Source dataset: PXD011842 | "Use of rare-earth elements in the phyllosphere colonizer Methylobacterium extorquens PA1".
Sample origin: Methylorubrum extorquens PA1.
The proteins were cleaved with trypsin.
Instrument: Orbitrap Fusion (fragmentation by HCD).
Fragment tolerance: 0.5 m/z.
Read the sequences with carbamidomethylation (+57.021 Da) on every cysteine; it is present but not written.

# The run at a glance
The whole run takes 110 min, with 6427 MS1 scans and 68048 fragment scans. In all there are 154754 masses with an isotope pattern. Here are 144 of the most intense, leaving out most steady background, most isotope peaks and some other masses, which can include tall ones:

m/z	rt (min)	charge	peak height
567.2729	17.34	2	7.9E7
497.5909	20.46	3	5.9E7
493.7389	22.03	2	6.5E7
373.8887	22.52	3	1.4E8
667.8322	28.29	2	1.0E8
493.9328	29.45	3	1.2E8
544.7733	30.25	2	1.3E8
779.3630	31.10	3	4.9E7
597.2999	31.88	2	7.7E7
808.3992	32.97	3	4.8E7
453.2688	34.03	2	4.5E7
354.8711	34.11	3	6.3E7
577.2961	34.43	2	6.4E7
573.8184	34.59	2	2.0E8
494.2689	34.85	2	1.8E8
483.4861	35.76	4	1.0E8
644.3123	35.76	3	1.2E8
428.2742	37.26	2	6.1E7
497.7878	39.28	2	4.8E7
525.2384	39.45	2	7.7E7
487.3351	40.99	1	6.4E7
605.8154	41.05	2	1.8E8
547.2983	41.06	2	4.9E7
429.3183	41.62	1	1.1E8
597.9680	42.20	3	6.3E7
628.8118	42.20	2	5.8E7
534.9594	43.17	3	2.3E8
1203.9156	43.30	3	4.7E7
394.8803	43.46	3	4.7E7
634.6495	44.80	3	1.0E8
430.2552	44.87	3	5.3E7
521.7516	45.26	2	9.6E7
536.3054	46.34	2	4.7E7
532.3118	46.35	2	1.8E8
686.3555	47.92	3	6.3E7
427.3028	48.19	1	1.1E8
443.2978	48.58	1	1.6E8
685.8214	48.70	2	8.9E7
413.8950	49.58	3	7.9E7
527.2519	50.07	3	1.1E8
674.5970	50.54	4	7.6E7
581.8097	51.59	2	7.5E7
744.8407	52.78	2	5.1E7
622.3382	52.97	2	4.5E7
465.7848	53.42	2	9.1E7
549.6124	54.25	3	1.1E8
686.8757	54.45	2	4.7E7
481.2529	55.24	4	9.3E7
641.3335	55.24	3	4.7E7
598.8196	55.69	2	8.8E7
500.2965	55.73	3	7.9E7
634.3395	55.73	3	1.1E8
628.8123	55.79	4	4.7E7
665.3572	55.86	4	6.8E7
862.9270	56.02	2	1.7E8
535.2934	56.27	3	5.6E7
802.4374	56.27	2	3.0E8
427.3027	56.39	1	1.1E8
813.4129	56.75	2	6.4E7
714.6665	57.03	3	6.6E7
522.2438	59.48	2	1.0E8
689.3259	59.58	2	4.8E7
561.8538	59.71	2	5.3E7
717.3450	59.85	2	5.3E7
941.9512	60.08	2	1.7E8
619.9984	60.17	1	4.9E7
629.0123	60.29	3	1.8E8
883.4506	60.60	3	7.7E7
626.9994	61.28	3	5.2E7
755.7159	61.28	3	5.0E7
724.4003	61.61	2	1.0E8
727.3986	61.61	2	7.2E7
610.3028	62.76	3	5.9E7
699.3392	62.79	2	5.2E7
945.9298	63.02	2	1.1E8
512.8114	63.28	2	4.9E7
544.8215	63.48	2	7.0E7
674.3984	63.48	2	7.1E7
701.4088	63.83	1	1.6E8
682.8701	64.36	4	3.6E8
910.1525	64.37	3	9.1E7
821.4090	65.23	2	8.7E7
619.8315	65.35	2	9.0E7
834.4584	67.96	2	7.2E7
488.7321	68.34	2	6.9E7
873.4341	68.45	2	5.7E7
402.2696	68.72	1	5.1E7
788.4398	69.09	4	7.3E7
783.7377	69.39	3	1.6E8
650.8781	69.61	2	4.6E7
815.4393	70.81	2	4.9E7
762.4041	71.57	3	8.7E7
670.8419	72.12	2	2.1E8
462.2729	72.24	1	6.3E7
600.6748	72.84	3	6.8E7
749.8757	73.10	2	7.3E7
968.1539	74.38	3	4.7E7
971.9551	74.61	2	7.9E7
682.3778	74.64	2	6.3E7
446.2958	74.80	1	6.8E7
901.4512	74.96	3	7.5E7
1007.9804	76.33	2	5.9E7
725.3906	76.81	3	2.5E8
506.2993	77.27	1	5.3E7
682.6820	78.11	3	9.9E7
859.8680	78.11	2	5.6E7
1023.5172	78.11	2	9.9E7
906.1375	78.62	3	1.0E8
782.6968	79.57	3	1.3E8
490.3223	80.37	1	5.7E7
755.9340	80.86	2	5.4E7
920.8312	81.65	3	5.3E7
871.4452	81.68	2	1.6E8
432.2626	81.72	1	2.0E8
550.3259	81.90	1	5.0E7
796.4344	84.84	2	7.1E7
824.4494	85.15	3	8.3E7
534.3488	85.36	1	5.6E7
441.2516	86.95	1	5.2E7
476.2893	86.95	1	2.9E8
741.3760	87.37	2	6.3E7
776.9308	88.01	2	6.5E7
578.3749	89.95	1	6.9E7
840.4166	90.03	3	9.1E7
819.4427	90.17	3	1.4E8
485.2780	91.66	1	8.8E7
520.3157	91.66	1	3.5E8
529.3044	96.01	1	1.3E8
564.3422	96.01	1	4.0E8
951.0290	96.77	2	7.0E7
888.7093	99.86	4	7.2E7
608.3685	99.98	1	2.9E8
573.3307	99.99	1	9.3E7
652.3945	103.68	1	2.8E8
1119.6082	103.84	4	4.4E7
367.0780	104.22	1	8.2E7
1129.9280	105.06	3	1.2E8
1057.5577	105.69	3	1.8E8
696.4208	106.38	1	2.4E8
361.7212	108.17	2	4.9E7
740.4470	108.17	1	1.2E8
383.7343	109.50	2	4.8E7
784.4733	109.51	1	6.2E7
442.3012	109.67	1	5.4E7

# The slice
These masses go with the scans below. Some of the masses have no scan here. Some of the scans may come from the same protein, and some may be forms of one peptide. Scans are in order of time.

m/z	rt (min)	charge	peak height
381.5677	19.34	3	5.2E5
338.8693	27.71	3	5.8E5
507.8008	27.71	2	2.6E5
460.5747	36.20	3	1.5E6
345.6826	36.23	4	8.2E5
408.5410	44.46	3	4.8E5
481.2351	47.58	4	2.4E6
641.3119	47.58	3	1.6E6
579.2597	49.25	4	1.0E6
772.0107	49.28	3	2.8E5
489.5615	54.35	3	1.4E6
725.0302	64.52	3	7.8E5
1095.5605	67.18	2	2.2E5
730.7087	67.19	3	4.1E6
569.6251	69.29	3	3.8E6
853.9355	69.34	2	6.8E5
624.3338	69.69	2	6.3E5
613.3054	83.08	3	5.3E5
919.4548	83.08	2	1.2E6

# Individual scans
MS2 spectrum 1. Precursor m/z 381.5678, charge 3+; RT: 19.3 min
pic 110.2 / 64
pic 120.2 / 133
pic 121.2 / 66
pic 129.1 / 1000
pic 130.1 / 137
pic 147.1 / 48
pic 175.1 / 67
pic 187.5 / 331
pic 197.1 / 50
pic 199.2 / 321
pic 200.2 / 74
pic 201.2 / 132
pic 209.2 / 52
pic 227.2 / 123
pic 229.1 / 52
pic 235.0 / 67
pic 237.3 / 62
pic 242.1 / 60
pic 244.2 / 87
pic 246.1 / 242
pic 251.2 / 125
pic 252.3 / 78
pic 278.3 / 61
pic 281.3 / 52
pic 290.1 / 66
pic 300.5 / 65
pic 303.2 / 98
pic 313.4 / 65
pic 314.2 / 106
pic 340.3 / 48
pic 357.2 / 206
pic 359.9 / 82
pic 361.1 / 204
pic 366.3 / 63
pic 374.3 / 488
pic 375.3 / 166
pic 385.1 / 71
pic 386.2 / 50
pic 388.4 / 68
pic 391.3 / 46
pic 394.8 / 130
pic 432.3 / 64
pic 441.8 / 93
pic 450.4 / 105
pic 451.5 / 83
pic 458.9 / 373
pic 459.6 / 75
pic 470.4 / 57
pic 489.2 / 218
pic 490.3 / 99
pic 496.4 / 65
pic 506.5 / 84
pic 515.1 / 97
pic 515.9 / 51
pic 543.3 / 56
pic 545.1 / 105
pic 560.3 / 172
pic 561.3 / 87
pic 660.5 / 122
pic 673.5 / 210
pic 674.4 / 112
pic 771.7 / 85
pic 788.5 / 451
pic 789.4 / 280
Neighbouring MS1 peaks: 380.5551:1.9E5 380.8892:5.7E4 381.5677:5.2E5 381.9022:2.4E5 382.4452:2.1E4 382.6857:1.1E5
Possible peptides:
1. ILKDLADARK | 99%
From: S-adenosylmethionine synthase (metK, A9W731, Methylorubrum extorquens)
Peaks accounted for:
147.1 y_1
303.2 y_2
374.3 y_3
489.2 y_4
560.3 y_5
187.5 y_5^3
673.5 y_6
788.5 y_7
394.8 y_7^2
458.9 y_8^2
227.2 b_2
470.4 b_4
129.1 y_1-H2O
357.2 y_3-NH3
543.3 y_5-NH3
506.5 y_9-H2O^2
209.2 b_2-H2O
199.2 a_2
375.3 y_3 isotope
674.4 y_6 isotope
789.4 y_7 isotope

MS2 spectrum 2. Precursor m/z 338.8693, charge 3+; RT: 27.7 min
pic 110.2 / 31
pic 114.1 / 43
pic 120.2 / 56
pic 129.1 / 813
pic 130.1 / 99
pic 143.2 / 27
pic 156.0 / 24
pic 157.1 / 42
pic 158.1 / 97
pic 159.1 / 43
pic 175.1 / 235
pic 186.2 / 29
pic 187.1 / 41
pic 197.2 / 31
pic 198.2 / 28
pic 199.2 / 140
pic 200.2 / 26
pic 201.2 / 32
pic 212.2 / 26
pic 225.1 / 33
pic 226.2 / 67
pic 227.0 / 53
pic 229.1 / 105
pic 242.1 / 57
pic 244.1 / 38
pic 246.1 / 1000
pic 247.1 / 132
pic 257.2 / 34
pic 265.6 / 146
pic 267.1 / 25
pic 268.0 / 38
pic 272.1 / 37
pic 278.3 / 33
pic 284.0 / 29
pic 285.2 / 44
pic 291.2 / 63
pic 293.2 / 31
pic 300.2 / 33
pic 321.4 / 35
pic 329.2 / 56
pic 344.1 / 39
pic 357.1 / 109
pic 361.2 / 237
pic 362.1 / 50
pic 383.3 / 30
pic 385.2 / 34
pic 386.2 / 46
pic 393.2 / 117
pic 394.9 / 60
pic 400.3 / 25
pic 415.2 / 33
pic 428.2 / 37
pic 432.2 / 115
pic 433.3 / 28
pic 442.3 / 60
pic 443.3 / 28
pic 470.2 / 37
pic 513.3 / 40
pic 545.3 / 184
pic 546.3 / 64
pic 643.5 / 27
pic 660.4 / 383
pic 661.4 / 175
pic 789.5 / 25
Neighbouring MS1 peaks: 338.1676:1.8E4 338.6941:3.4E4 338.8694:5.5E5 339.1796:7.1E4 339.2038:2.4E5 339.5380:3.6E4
Relative to scan 1, the neutral mass is about 128.10 Da lighter. Recurring here: that scan's b_4. Shifted by that mass: scan 1's y_2 to 175.1 (y_1 here), y_3 to 246.1 (y_2 here), y_4 to 361.2 (y_3 here), y_5 to 432.2 (y_4 here), y_6 to 545.3 (y_5 here).
Possible peptides:
1. ILKDLADAR | 99%
From: S-adenosylmethionine synthase (metK, A9W731, Methylorubrum extorquens)
Peaks accounted for:
175.1 y_1
246.1 y_2
361.2 y_3
432.2 y_4
545.3 y_5
660.4 y_6
470.2 b_4
385.2 b_7^2
157.1 y_1-H2O
158.1 y_1-NH3
229.1 y_2-NH3
344.1 y_3-NH3
199.2 a_2
362.1 y_3 isotope
433.3 y_4 isotope
546.3 y_5 isotope
661.4 y_6 isotope

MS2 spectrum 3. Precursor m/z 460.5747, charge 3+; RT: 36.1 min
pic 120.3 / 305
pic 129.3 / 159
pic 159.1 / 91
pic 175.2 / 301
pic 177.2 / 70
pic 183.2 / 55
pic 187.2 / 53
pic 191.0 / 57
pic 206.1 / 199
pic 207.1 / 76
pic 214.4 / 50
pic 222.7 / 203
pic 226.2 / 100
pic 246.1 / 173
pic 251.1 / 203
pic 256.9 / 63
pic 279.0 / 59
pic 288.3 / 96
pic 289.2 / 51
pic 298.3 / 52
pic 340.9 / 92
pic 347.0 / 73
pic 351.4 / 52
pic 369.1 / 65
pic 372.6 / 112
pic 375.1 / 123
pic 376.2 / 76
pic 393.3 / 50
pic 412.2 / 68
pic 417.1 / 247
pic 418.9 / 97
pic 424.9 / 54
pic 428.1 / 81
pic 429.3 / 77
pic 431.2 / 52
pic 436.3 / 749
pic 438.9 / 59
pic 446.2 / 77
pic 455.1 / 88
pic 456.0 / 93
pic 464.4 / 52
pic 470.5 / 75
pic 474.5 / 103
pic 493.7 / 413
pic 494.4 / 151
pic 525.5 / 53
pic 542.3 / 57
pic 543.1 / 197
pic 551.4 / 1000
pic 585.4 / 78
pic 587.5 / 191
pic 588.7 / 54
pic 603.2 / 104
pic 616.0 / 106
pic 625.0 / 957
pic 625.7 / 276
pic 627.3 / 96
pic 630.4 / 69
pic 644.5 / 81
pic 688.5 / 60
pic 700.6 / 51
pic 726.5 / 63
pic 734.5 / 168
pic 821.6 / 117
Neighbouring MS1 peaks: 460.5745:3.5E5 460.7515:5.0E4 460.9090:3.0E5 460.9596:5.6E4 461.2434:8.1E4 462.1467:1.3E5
Possible peptides:
1. MFDDKVAELRR | 99%
From: Orf3 (P71515, Methylorubrum extorquens)
Peaks accounted for:
175.2 y_1
222.7 y_3^2
644.5 y_5
372.6 y_6^2
436.3 y_7^2
493.7 y_8^2
551.4 y_9^2
625.0 y_10^2
417.1 y_10^3
279.0 b_2
525.5 b_9^2
603.2 b_10^2
616.0 y_10-H2O^2
251.1 a_2
120.3 F immonium

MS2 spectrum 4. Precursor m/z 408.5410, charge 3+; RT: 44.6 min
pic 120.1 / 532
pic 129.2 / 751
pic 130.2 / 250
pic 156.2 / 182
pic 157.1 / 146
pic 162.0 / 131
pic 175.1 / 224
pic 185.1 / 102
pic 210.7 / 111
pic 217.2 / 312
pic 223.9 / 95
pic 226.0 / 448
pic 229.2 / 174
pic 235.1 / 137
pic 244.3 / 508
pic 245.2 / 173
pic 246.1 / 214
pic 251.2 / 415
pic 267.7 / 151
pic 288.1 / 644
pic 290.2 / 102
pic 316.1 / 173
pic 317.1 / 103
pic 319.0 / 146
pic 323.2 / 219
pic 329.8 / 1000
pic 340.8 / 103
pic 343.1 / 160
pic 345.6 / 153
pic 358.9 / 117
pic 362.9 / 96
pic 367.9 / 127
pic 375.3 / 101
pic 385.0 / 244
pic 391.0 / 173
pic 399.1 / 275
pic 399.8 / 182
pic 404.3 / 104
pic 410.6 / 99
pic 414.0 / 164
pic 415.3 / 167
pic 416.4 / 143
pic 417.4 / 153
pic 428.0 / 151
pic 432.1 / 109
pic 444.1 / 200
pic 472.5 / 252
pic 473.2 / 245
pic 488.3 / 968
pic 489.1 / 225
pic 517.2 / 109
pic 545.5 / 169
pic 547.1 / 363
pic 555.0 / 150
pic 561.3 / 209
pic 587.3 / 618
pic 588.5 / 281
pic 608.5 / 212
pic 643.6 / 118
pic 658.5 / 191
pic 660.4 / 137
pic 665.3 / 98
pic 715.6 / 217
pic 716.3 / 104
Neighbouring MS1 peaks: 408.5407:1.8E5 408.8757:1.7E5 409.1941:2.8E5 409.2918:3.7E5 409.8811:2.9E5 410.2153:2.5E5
Against scan 3, this peptide measures about 156.10 Da lighter. Recurring here: scan 3's y_1. Moved by the same mass, divided by the ion's charge: that scan's y_5 to 488.3 (y_4 here), y_10^2 to 547.1 (y_9^2 here).
Possible peptides:
1. MFDDKVAELR | 99%
From: Orf3 (P71515, Methylorubrum extorquens)
Peaks accounted for:
175.1 y_1
288.1 y_2
417.4 y_3
488.3 y_4
587.3 y_5
547.1 y_9^2
404.3 b_7^2
251.2 a_2
120.1 F immonium
489.1 y_4 isotope
588.5 y_5 isotope

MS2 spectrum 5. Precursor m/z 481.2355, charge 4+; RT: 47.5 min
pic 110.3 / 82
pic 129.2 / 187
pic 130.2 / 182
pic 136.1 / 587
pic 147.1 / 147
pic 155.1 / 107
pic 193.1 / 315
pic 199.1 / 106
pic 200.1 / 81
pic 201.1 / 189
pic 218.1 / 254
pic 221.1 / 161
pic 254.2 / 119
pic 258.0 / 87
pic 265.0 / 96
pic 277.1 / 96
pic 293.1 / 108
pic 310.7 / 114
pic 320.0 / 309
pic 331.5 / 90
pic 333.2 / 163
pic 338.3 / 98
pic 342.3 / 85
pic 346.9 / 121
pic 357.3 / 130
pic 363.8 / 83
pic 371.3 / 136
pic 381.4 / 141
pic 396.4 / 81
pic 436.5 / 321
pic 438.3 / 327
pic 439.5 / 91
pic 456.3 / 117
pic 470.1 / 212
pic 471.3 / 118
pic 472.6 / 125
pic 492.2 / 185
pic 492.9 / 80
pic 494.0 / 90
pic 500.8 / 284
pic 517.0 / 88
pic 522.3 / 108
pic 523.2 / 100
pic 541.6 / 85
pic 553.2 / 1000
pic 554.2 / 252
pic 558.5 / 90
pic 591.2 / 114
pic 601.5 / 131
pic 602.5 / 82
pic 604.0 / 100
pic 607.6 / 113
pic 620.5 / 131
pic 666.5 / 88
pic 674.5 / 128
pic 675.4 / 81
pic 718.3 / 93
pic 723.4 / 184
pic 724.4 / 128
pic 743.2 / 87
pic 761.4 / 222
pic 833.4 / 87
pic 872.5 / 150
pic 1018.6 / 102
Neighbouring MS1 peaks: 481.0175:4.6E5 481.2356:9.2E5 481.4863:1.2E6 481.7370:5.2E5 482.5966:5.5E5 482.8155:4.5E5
Possible peptides:
1. EAVRDIGYEQSGFHWK | 99%
From: S-adenosylmethionine synthase (metK, A9W731, Methylorubrum extorquens)
Peaks accounted for:
147.1 y_1
333.2 y_2
674.5 y_5
761.4 y_6
381.4 y_6^2
1018.6 y_8
591.2 y_9^2
201.1 b_2
456.3 b_4
371.3 b_7^2
438.3 b_4-H2O
553.2 b_5-H2O
136.1 Y immonium
554.2 b_5-H2O isotope

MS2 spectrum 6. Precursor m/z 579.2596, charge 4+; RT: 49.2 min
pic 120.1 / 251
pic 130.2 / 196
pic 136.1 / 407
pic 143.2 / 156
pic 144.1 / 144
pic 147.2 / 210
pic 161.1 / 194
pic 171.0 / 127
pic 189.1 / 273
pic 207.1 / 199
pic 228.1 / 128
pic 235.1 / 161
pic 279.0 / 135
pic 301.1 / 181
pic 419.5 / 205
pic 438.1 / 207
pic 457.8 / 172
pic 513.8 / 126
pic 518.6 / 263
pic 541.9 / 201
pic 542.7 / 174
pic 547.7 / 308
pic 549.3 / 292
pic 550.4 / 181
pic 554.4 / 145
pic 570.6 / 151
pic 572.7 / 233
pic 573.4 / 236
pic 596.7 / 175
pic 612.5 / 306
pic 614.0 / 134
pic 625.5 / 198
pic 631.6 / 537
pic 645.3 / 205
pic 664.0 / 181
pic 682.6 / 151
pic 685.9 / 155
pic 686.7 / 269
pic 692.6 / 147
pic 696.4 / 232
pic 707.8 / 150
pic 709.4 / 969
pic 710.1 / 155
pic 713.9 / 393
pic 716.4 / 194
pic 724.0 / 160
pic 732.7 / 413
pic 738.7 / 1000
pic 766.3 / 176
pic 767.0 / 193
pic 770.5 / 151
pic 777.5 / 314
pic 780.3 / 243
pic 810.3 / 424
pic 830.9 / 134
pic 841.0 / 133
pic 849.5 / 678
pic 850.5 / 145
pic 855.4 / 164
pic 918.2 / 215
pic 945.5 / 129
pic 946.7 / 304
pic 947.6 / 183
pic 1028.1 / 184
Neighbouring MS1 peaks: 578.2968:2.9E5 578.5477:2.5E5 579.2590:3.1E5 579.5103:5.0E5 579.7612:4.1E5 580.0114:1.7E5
Possible peptides:
1. TSAYGHFGREPDADGGFSWEK | 99%
From: S-adenosylmethionine synthase (metK, A9W731, Methylorubrum extorquens)
Peaks accounted for:
147.2 y_1
549.3 y_4
696.4 y_5
849.5 y_15^2
612.5 y_16^3
946.7 y_17^2
631.6 y_17^3
1028.1 y_18^2
709.4 y_19^3
738.7 y_20^3
189.1 b_2
161.1 a_2
810.3 y_7 or b_16^2
918.2 y_16^2 or b_18-H2O^2
120.1 F immonium
136.1 Y immonium

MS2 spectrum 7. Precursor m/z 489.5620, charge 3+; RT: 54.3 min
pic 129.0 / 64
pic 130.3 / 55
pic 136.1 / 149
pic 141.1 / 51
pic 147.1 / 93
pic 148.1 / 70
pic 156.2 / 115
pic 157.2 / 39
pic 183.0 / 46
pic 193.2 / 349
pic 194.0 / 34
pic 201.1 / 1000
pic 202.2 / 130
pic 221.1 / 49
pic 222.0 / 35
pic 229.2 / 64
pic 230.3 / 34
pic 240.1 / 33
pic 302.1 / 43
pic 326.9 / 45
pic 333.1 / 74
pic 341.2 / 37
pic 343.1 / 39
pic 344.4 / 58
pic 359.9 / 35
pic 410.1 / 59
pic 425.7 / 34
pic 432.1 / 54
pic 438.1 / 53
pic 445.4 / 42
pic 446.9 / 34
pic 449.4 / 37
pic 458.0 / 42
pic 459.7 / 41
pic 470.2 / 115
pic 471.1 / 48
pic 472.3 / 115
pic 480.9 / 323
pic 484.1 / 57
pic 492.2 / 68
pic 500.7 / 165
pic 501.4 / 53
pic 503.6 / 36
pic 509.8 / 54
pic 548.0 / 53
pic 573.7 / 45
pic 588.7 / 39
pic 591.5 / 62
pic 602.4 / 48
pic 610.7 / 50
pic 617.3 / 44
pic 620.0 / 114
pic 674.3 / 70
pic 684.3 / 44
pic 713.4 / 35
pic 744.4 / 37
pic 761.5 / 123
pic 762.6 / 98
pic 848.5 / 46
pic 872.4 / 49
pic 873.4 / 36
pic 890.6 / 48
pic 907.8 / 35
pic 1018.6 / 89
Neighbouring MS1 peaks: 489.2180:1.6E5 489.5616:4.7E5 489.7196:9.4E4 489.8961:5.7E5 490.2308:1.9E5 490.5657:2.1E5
Compared with scan 5, the neutral mass is about 455.25 Da lighter. Recurring here: scan 5's y_1, y_2, y_5, y_6 and y_8.
Possible peptides:
1. DIGYEQSGFHWK | 99%
From: S-adenosylmethionine synthase (metK, A9W731, Methylorubrum extorquens)
Peaks accounted for:
147.1 y_1
333.1 y_2
470.2 y_3
617.3 y_4
674.3 y_5
761.5 y_6
1018.6 y_8
509.8 y_8^2
620.0 y_10^2
229.2 b_2
425.7 b_8^2
744.4 y_6-NH3
872.4 y_7-NH3
500.7 y_8-H2O^2
201.1 a_2
136.1 Y immonium
471.1 y_3 isotope

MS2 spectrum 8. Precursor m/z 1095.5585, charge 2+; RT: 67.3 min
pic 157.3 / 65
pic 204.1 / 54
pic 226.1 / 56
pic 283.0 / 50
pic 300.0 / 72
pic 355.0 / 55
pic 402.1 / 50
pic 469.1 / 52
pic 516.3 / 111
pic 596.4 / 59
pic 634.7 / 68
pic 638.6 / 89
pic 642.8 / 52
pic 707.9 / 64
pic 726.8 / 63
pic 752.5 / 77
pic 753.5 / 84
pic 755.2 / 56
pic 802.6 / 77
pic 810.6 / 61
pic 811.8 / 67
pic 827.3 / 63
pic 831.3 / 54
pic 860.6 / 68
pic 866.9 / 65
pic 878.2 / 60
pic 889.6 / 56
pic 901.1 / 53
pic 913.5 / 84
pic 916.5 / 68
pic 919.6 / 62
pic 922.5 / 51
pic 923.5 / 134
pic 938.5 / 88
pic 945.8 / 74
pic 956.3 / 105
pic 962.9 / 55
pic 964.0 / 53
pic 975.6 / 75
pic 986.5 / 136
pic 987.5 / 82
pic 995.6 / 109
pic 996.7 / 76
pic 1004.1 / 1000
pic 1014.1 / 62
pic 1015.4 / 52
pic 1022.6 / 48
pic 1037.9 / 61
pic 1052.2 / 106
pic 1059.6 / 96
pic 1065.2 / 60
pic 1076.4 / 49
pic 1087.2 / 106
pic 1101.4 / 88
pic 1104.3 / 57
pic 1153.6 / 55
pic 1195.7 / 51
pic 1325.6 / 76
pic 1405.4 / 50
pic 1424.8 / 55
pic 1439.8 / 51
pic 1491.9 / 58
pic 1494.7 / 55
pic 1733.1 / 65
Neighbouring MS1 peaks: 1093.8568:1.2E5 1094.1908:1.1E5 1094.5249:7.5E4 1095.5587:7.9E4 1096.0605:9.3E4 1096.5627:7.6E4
Possible peptides:
1. ALPQGWVNEGTVWHVNPTGK | 99%
From: S-adenosylmethionine synthase (metK, A9W731, Methylorubrum extorquens)
Peaks accounted for:
204.1 y_2
516.3 y_5
938.5 y_8
1195.7 y_11
995.6 b_9
1153.6 b_11
1022.6 b_19^2
157.3 a_2
996.7 b_9 isotope

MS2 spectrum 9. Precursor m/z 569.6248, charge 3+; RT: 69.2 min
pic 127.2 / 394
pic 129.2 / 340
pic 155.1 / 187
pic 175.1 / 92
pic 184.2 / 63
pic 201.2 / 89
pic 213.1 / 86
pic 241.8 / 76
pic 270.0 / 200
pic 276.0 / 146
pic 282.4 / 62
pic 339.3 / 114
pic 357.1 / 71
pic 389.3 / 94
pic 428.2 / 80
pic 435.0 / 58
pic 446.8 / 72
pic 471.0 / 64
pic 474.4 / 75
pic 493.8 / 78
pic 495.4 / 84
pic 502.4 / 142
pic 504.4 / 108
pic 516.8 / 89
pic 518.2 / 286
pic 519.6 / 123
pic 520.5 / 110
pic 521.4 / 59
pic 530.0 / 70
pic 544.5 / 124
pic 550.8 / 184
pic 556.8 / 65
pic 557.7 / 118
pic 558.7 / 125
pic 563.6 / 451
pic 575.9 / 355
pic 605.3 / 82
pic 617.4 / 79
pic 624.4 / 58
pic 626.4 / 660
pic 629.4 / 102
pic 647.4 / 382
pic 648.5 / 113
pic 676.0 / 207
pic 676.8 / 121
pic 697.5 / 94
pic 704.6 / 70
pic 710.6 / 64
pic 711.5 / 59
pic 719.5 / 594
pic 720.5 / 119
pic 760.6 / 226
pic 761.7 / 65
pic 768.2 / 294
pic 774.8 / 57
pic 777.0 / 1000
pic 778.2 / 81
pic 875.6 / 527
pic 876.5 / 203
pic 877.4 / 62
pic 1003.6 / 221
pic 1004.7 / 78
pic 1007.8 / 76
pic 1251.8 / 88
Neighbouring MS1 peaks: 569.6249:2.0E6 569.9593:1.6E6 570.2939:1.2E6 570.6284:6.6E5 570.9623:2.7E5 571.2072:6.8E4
Possible peptides:
1. GPDSVTFKDLEELTR | 99%
From: S-adenosylmethionine synthase (metK, A9W731, Methylorubrum extorquens)
Peaks accounted for:
175.1 y_1
276.0 y_2
389.3 y_3
518.2 y_4
647.4 y_5
760.6 y_6
875.6 y_7
1003.6 y_8
502.4 y_8^2
575.9 y_9^2
1251.8 y_10
626.4 y_10^2
676.0 y_11^2
719.5 y_12^2
777.0 y_13^2
550.8 y_14^3
155.1 b_2
270.0 b_3
357.1 b_4
704.6 b_7
629.4 y_5-H2O
617.4 y_10-H2O^2
710.6 y_12-H2O^2
127.2 a_2
428.2 a_5
563.6 parent-H2O^3
648.5 y_5 isotope
761.7 y_6 isotope
876.5 y_7 isotope
1004.7 y_8 isotope

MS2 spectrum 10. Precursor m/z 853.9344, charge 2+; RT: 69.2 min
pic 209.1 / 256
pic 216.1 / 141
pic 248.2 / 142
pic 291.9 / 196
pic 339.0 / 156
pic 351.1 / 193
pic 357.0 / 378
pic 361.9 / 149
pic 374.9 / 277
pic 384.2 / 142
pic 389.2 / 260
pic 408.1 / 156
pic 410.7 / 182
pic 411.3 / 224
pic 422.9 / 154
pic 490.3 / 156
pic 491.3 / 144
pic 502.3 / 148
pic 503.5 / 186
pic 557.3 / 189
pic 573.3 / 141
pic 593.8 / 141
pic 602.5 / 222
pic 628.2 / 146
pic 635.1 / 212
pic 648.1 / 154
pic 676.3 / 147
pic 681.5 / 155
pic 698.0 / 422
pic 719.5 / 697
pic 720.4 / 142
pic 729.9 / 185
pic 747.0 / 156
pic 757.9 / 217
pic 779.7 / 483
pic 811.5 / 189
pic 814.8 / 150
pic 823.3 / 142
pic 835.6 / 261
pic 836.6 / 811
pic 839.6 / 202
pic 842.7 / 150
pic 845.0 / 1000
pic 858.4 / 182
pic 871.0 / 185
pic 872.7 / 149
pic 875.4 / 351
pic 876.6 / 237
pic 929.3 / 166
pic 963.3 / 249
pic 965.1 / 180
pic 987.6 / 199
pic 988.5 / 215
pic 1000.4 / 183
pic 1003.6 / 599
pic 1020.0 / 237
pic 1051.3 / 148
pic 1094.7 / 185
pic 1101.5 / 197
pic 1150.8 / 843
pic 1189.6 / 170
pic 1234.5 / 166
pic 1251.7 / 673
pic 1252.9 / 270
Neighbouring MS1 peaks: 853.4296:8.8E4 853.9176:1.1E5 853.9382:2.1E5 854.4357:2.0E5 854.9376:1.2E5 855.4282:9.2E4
The same neutral mass as scan 9, in a different charge state and at about the same time. Shared peaks include that scan's b_4, y_3, y_7, y_8, y_8^2, y_10 and y_12^2.
Possible peptides:
1. GPDSVTFKDLEELTR | 99%
From: S-adenosylmethionine synthase (metK, A9W731, Methylorubrum extorquens)
Peaks accounted for:
389.2 y_3
875.4 y_7
1003.6 y_8
502.3 y_8^2
1150.8 y_9
1251.7 y_10
719.5 y_12^2
357.0 b_4
557.3 b_6
1189.6 b_11
858.4 y_7-NH3
339.0 b_4-H2O
845.0 parent-H2O^2
876.6 y_7 isotope
1252.9 y_10 isotope

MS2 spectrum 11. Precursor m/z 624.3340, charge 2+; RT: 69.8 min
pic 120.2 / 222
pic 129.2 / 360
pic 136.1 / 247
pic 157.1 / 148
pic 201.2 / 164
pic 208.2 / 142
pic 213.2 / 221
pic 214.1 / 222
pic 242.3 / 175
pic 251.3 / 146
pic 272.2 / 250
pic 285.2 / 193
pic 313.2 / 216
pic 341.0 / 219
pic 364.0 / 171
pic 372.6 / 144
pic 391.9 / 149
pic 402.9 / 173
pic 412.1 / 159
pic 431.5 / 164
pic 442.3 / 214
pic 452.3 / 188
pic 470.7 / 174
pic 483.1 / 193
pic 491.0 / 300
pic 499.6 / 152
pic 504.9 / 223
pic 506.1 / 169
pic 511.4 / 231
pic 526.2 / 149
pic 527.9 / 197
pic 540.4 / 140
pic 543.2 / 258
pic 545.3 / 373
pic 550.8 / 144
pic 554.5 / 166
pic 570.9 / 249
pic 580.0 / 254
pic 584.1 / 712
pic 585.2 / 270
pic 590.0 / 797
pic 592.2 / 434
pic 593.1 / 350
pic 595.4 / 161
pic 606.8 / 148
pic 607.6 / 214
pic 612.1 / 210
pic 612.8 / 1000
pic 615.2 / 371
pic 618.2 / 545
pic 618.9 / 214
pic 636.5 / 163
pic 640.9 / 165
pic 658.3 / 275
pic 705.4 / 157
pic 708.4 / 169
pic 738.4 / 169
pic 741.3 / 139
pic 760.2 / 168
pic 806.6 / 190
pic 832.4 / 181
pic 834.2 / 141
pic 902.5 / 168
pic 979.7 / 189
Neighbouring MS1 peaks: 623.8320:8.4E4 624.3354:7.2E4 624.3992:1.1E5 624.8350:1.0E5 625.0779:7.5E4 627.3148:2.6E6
Possible peptides:
1. [Carbamyl]-LGVETLTTTNR | 90%
From: S-adenosylmethionine synthase (metK, A9W731, Methylorubrum extorquens)
Peaks accounted for:
491.0 y_4
592.2 y_5
705.4 y_6
157.1 b_1
214.1 b_2
313.2 b_3
442.3 b_4
543.2 b_5
129.2 a_1
285.2 a_3
615.2 parent-H2O^2

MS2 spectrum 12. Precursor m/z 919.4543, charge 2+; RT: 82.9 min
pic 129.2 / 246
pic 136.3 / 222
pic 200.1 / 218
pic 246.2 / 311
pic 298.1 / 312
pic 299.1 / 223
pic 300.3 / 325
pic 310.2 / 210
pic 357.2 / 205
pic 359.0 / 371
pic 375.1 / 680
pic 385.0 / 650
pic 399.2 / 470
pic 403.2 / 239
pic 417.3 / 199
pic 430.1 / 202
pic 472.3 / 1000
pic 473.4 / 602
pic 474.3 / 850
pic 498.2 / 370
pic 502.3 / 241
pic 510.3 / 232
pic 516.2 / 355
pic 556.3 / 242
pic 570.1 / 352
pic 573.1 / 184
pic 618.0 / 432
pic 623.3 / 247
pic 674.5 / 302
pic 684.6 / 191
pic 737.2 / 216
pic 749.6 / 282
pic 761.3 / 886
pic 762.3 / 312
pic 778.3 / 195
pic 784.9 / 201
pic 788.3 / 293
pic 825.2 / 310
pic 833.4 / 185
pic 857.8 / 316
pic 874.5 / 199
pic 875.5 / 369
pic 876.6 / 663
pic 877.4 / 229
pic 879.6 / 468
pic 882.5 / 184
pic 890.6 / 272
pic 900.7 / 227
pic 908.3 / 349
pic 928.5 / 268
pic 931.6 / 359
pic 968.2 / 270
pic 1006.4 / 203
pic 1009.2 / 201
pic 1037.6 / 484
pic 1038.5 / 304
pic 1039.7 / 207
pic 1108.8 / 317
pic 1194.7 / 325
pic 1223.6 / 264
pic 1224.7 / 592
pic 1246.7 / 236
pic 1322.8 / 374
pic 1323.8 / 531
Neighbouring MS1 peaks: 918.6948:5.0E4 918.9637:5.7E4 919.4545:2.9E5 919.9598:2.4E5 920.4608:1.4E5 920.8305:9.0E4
Possible peptides:
1. ISDTVVDAYLSAMPEAR | 99%
From: S-adenosylmethionine synthase (metK, A9W731, Methylorubrum extorquens)
Peaks accounted for:
246.2 y_2
375.1 y_3
472.3 y_4
674.5 y_6
761.3 y_7
874.5 y_8
1037.6 y_9
1108.8 y_10
1223.6 y_11
1322.8 y_12
417.3 b_4
516.2 b_5
357.2 y_3-H2O
510.3 y_9-H2O^2
399.2 b_4-H2O
498.2 b_5-H2O
136.3 Y immonium
762.3 y_7 isotope
1038.5 y_9 isotope

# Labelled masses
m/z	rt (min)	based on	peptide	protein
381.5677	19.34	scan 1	ILKDLADARK	metK
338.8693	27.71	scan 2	ILKDLADAR	metK
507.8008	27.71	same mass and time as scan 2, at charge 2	ILKDLADAR	metK
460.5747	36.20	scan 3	MFDDKVAELRR	Orf3 (P71515)
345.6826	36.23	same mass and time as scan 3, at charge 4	MFDDKVAELRR	Orf3 (P71515)
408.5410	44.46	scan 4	MFDDKVAELR	Orf3 (P71515)
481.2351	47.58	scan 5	EAVRDIGYEQSGFHWK	metK
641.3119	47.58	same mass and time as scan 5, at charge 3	EAVRDIGYEQSGFHWK	metK
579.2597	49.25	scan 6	TSAYGHFGREPDADGGFSWEK	metK
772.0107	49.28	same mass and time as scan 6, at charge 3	TSAYGHFGREPDADGGFSWEK	metK
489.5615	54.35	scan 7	DIGYEQSGFHWK	metK
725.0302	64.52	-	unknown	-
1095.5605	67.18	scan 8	ALPQGWVNEGTVWHVNPTGK	metK
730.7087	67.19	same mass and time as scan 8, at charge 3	ALPQGWVNEGTVWHVNPTGK	metK
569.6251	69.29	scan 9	GPDSVTFKDLEELTR	metK
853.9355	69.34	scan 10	GPDSVTFKDLEELTR	metK
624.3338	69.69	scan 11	[Carbamyl]-LGVETLTTTNR	metK
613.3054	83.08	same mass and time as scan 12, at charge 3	ISDTVVDAYLSAMPEAR	metK
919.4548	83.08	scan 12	ISDTVVDAYLSAMPEAR	metK

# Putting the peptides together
- Scans 1, 2, 5, 6, 7, 8, 9, 10, 11 and 12: 9 peptides of S-adenosylmethionine synthase (metK, A9W731, Methylorubrum extorquens). These scans cover residues 25-52, 61-91, 148-157, 216-235 and 360-380 of its 391 residues.
- Scans 3 and 4: 2 peptides of Orf3 (P71515, Methylorubrum extorquens). These scans cover residues 97-107 of its 121 residues.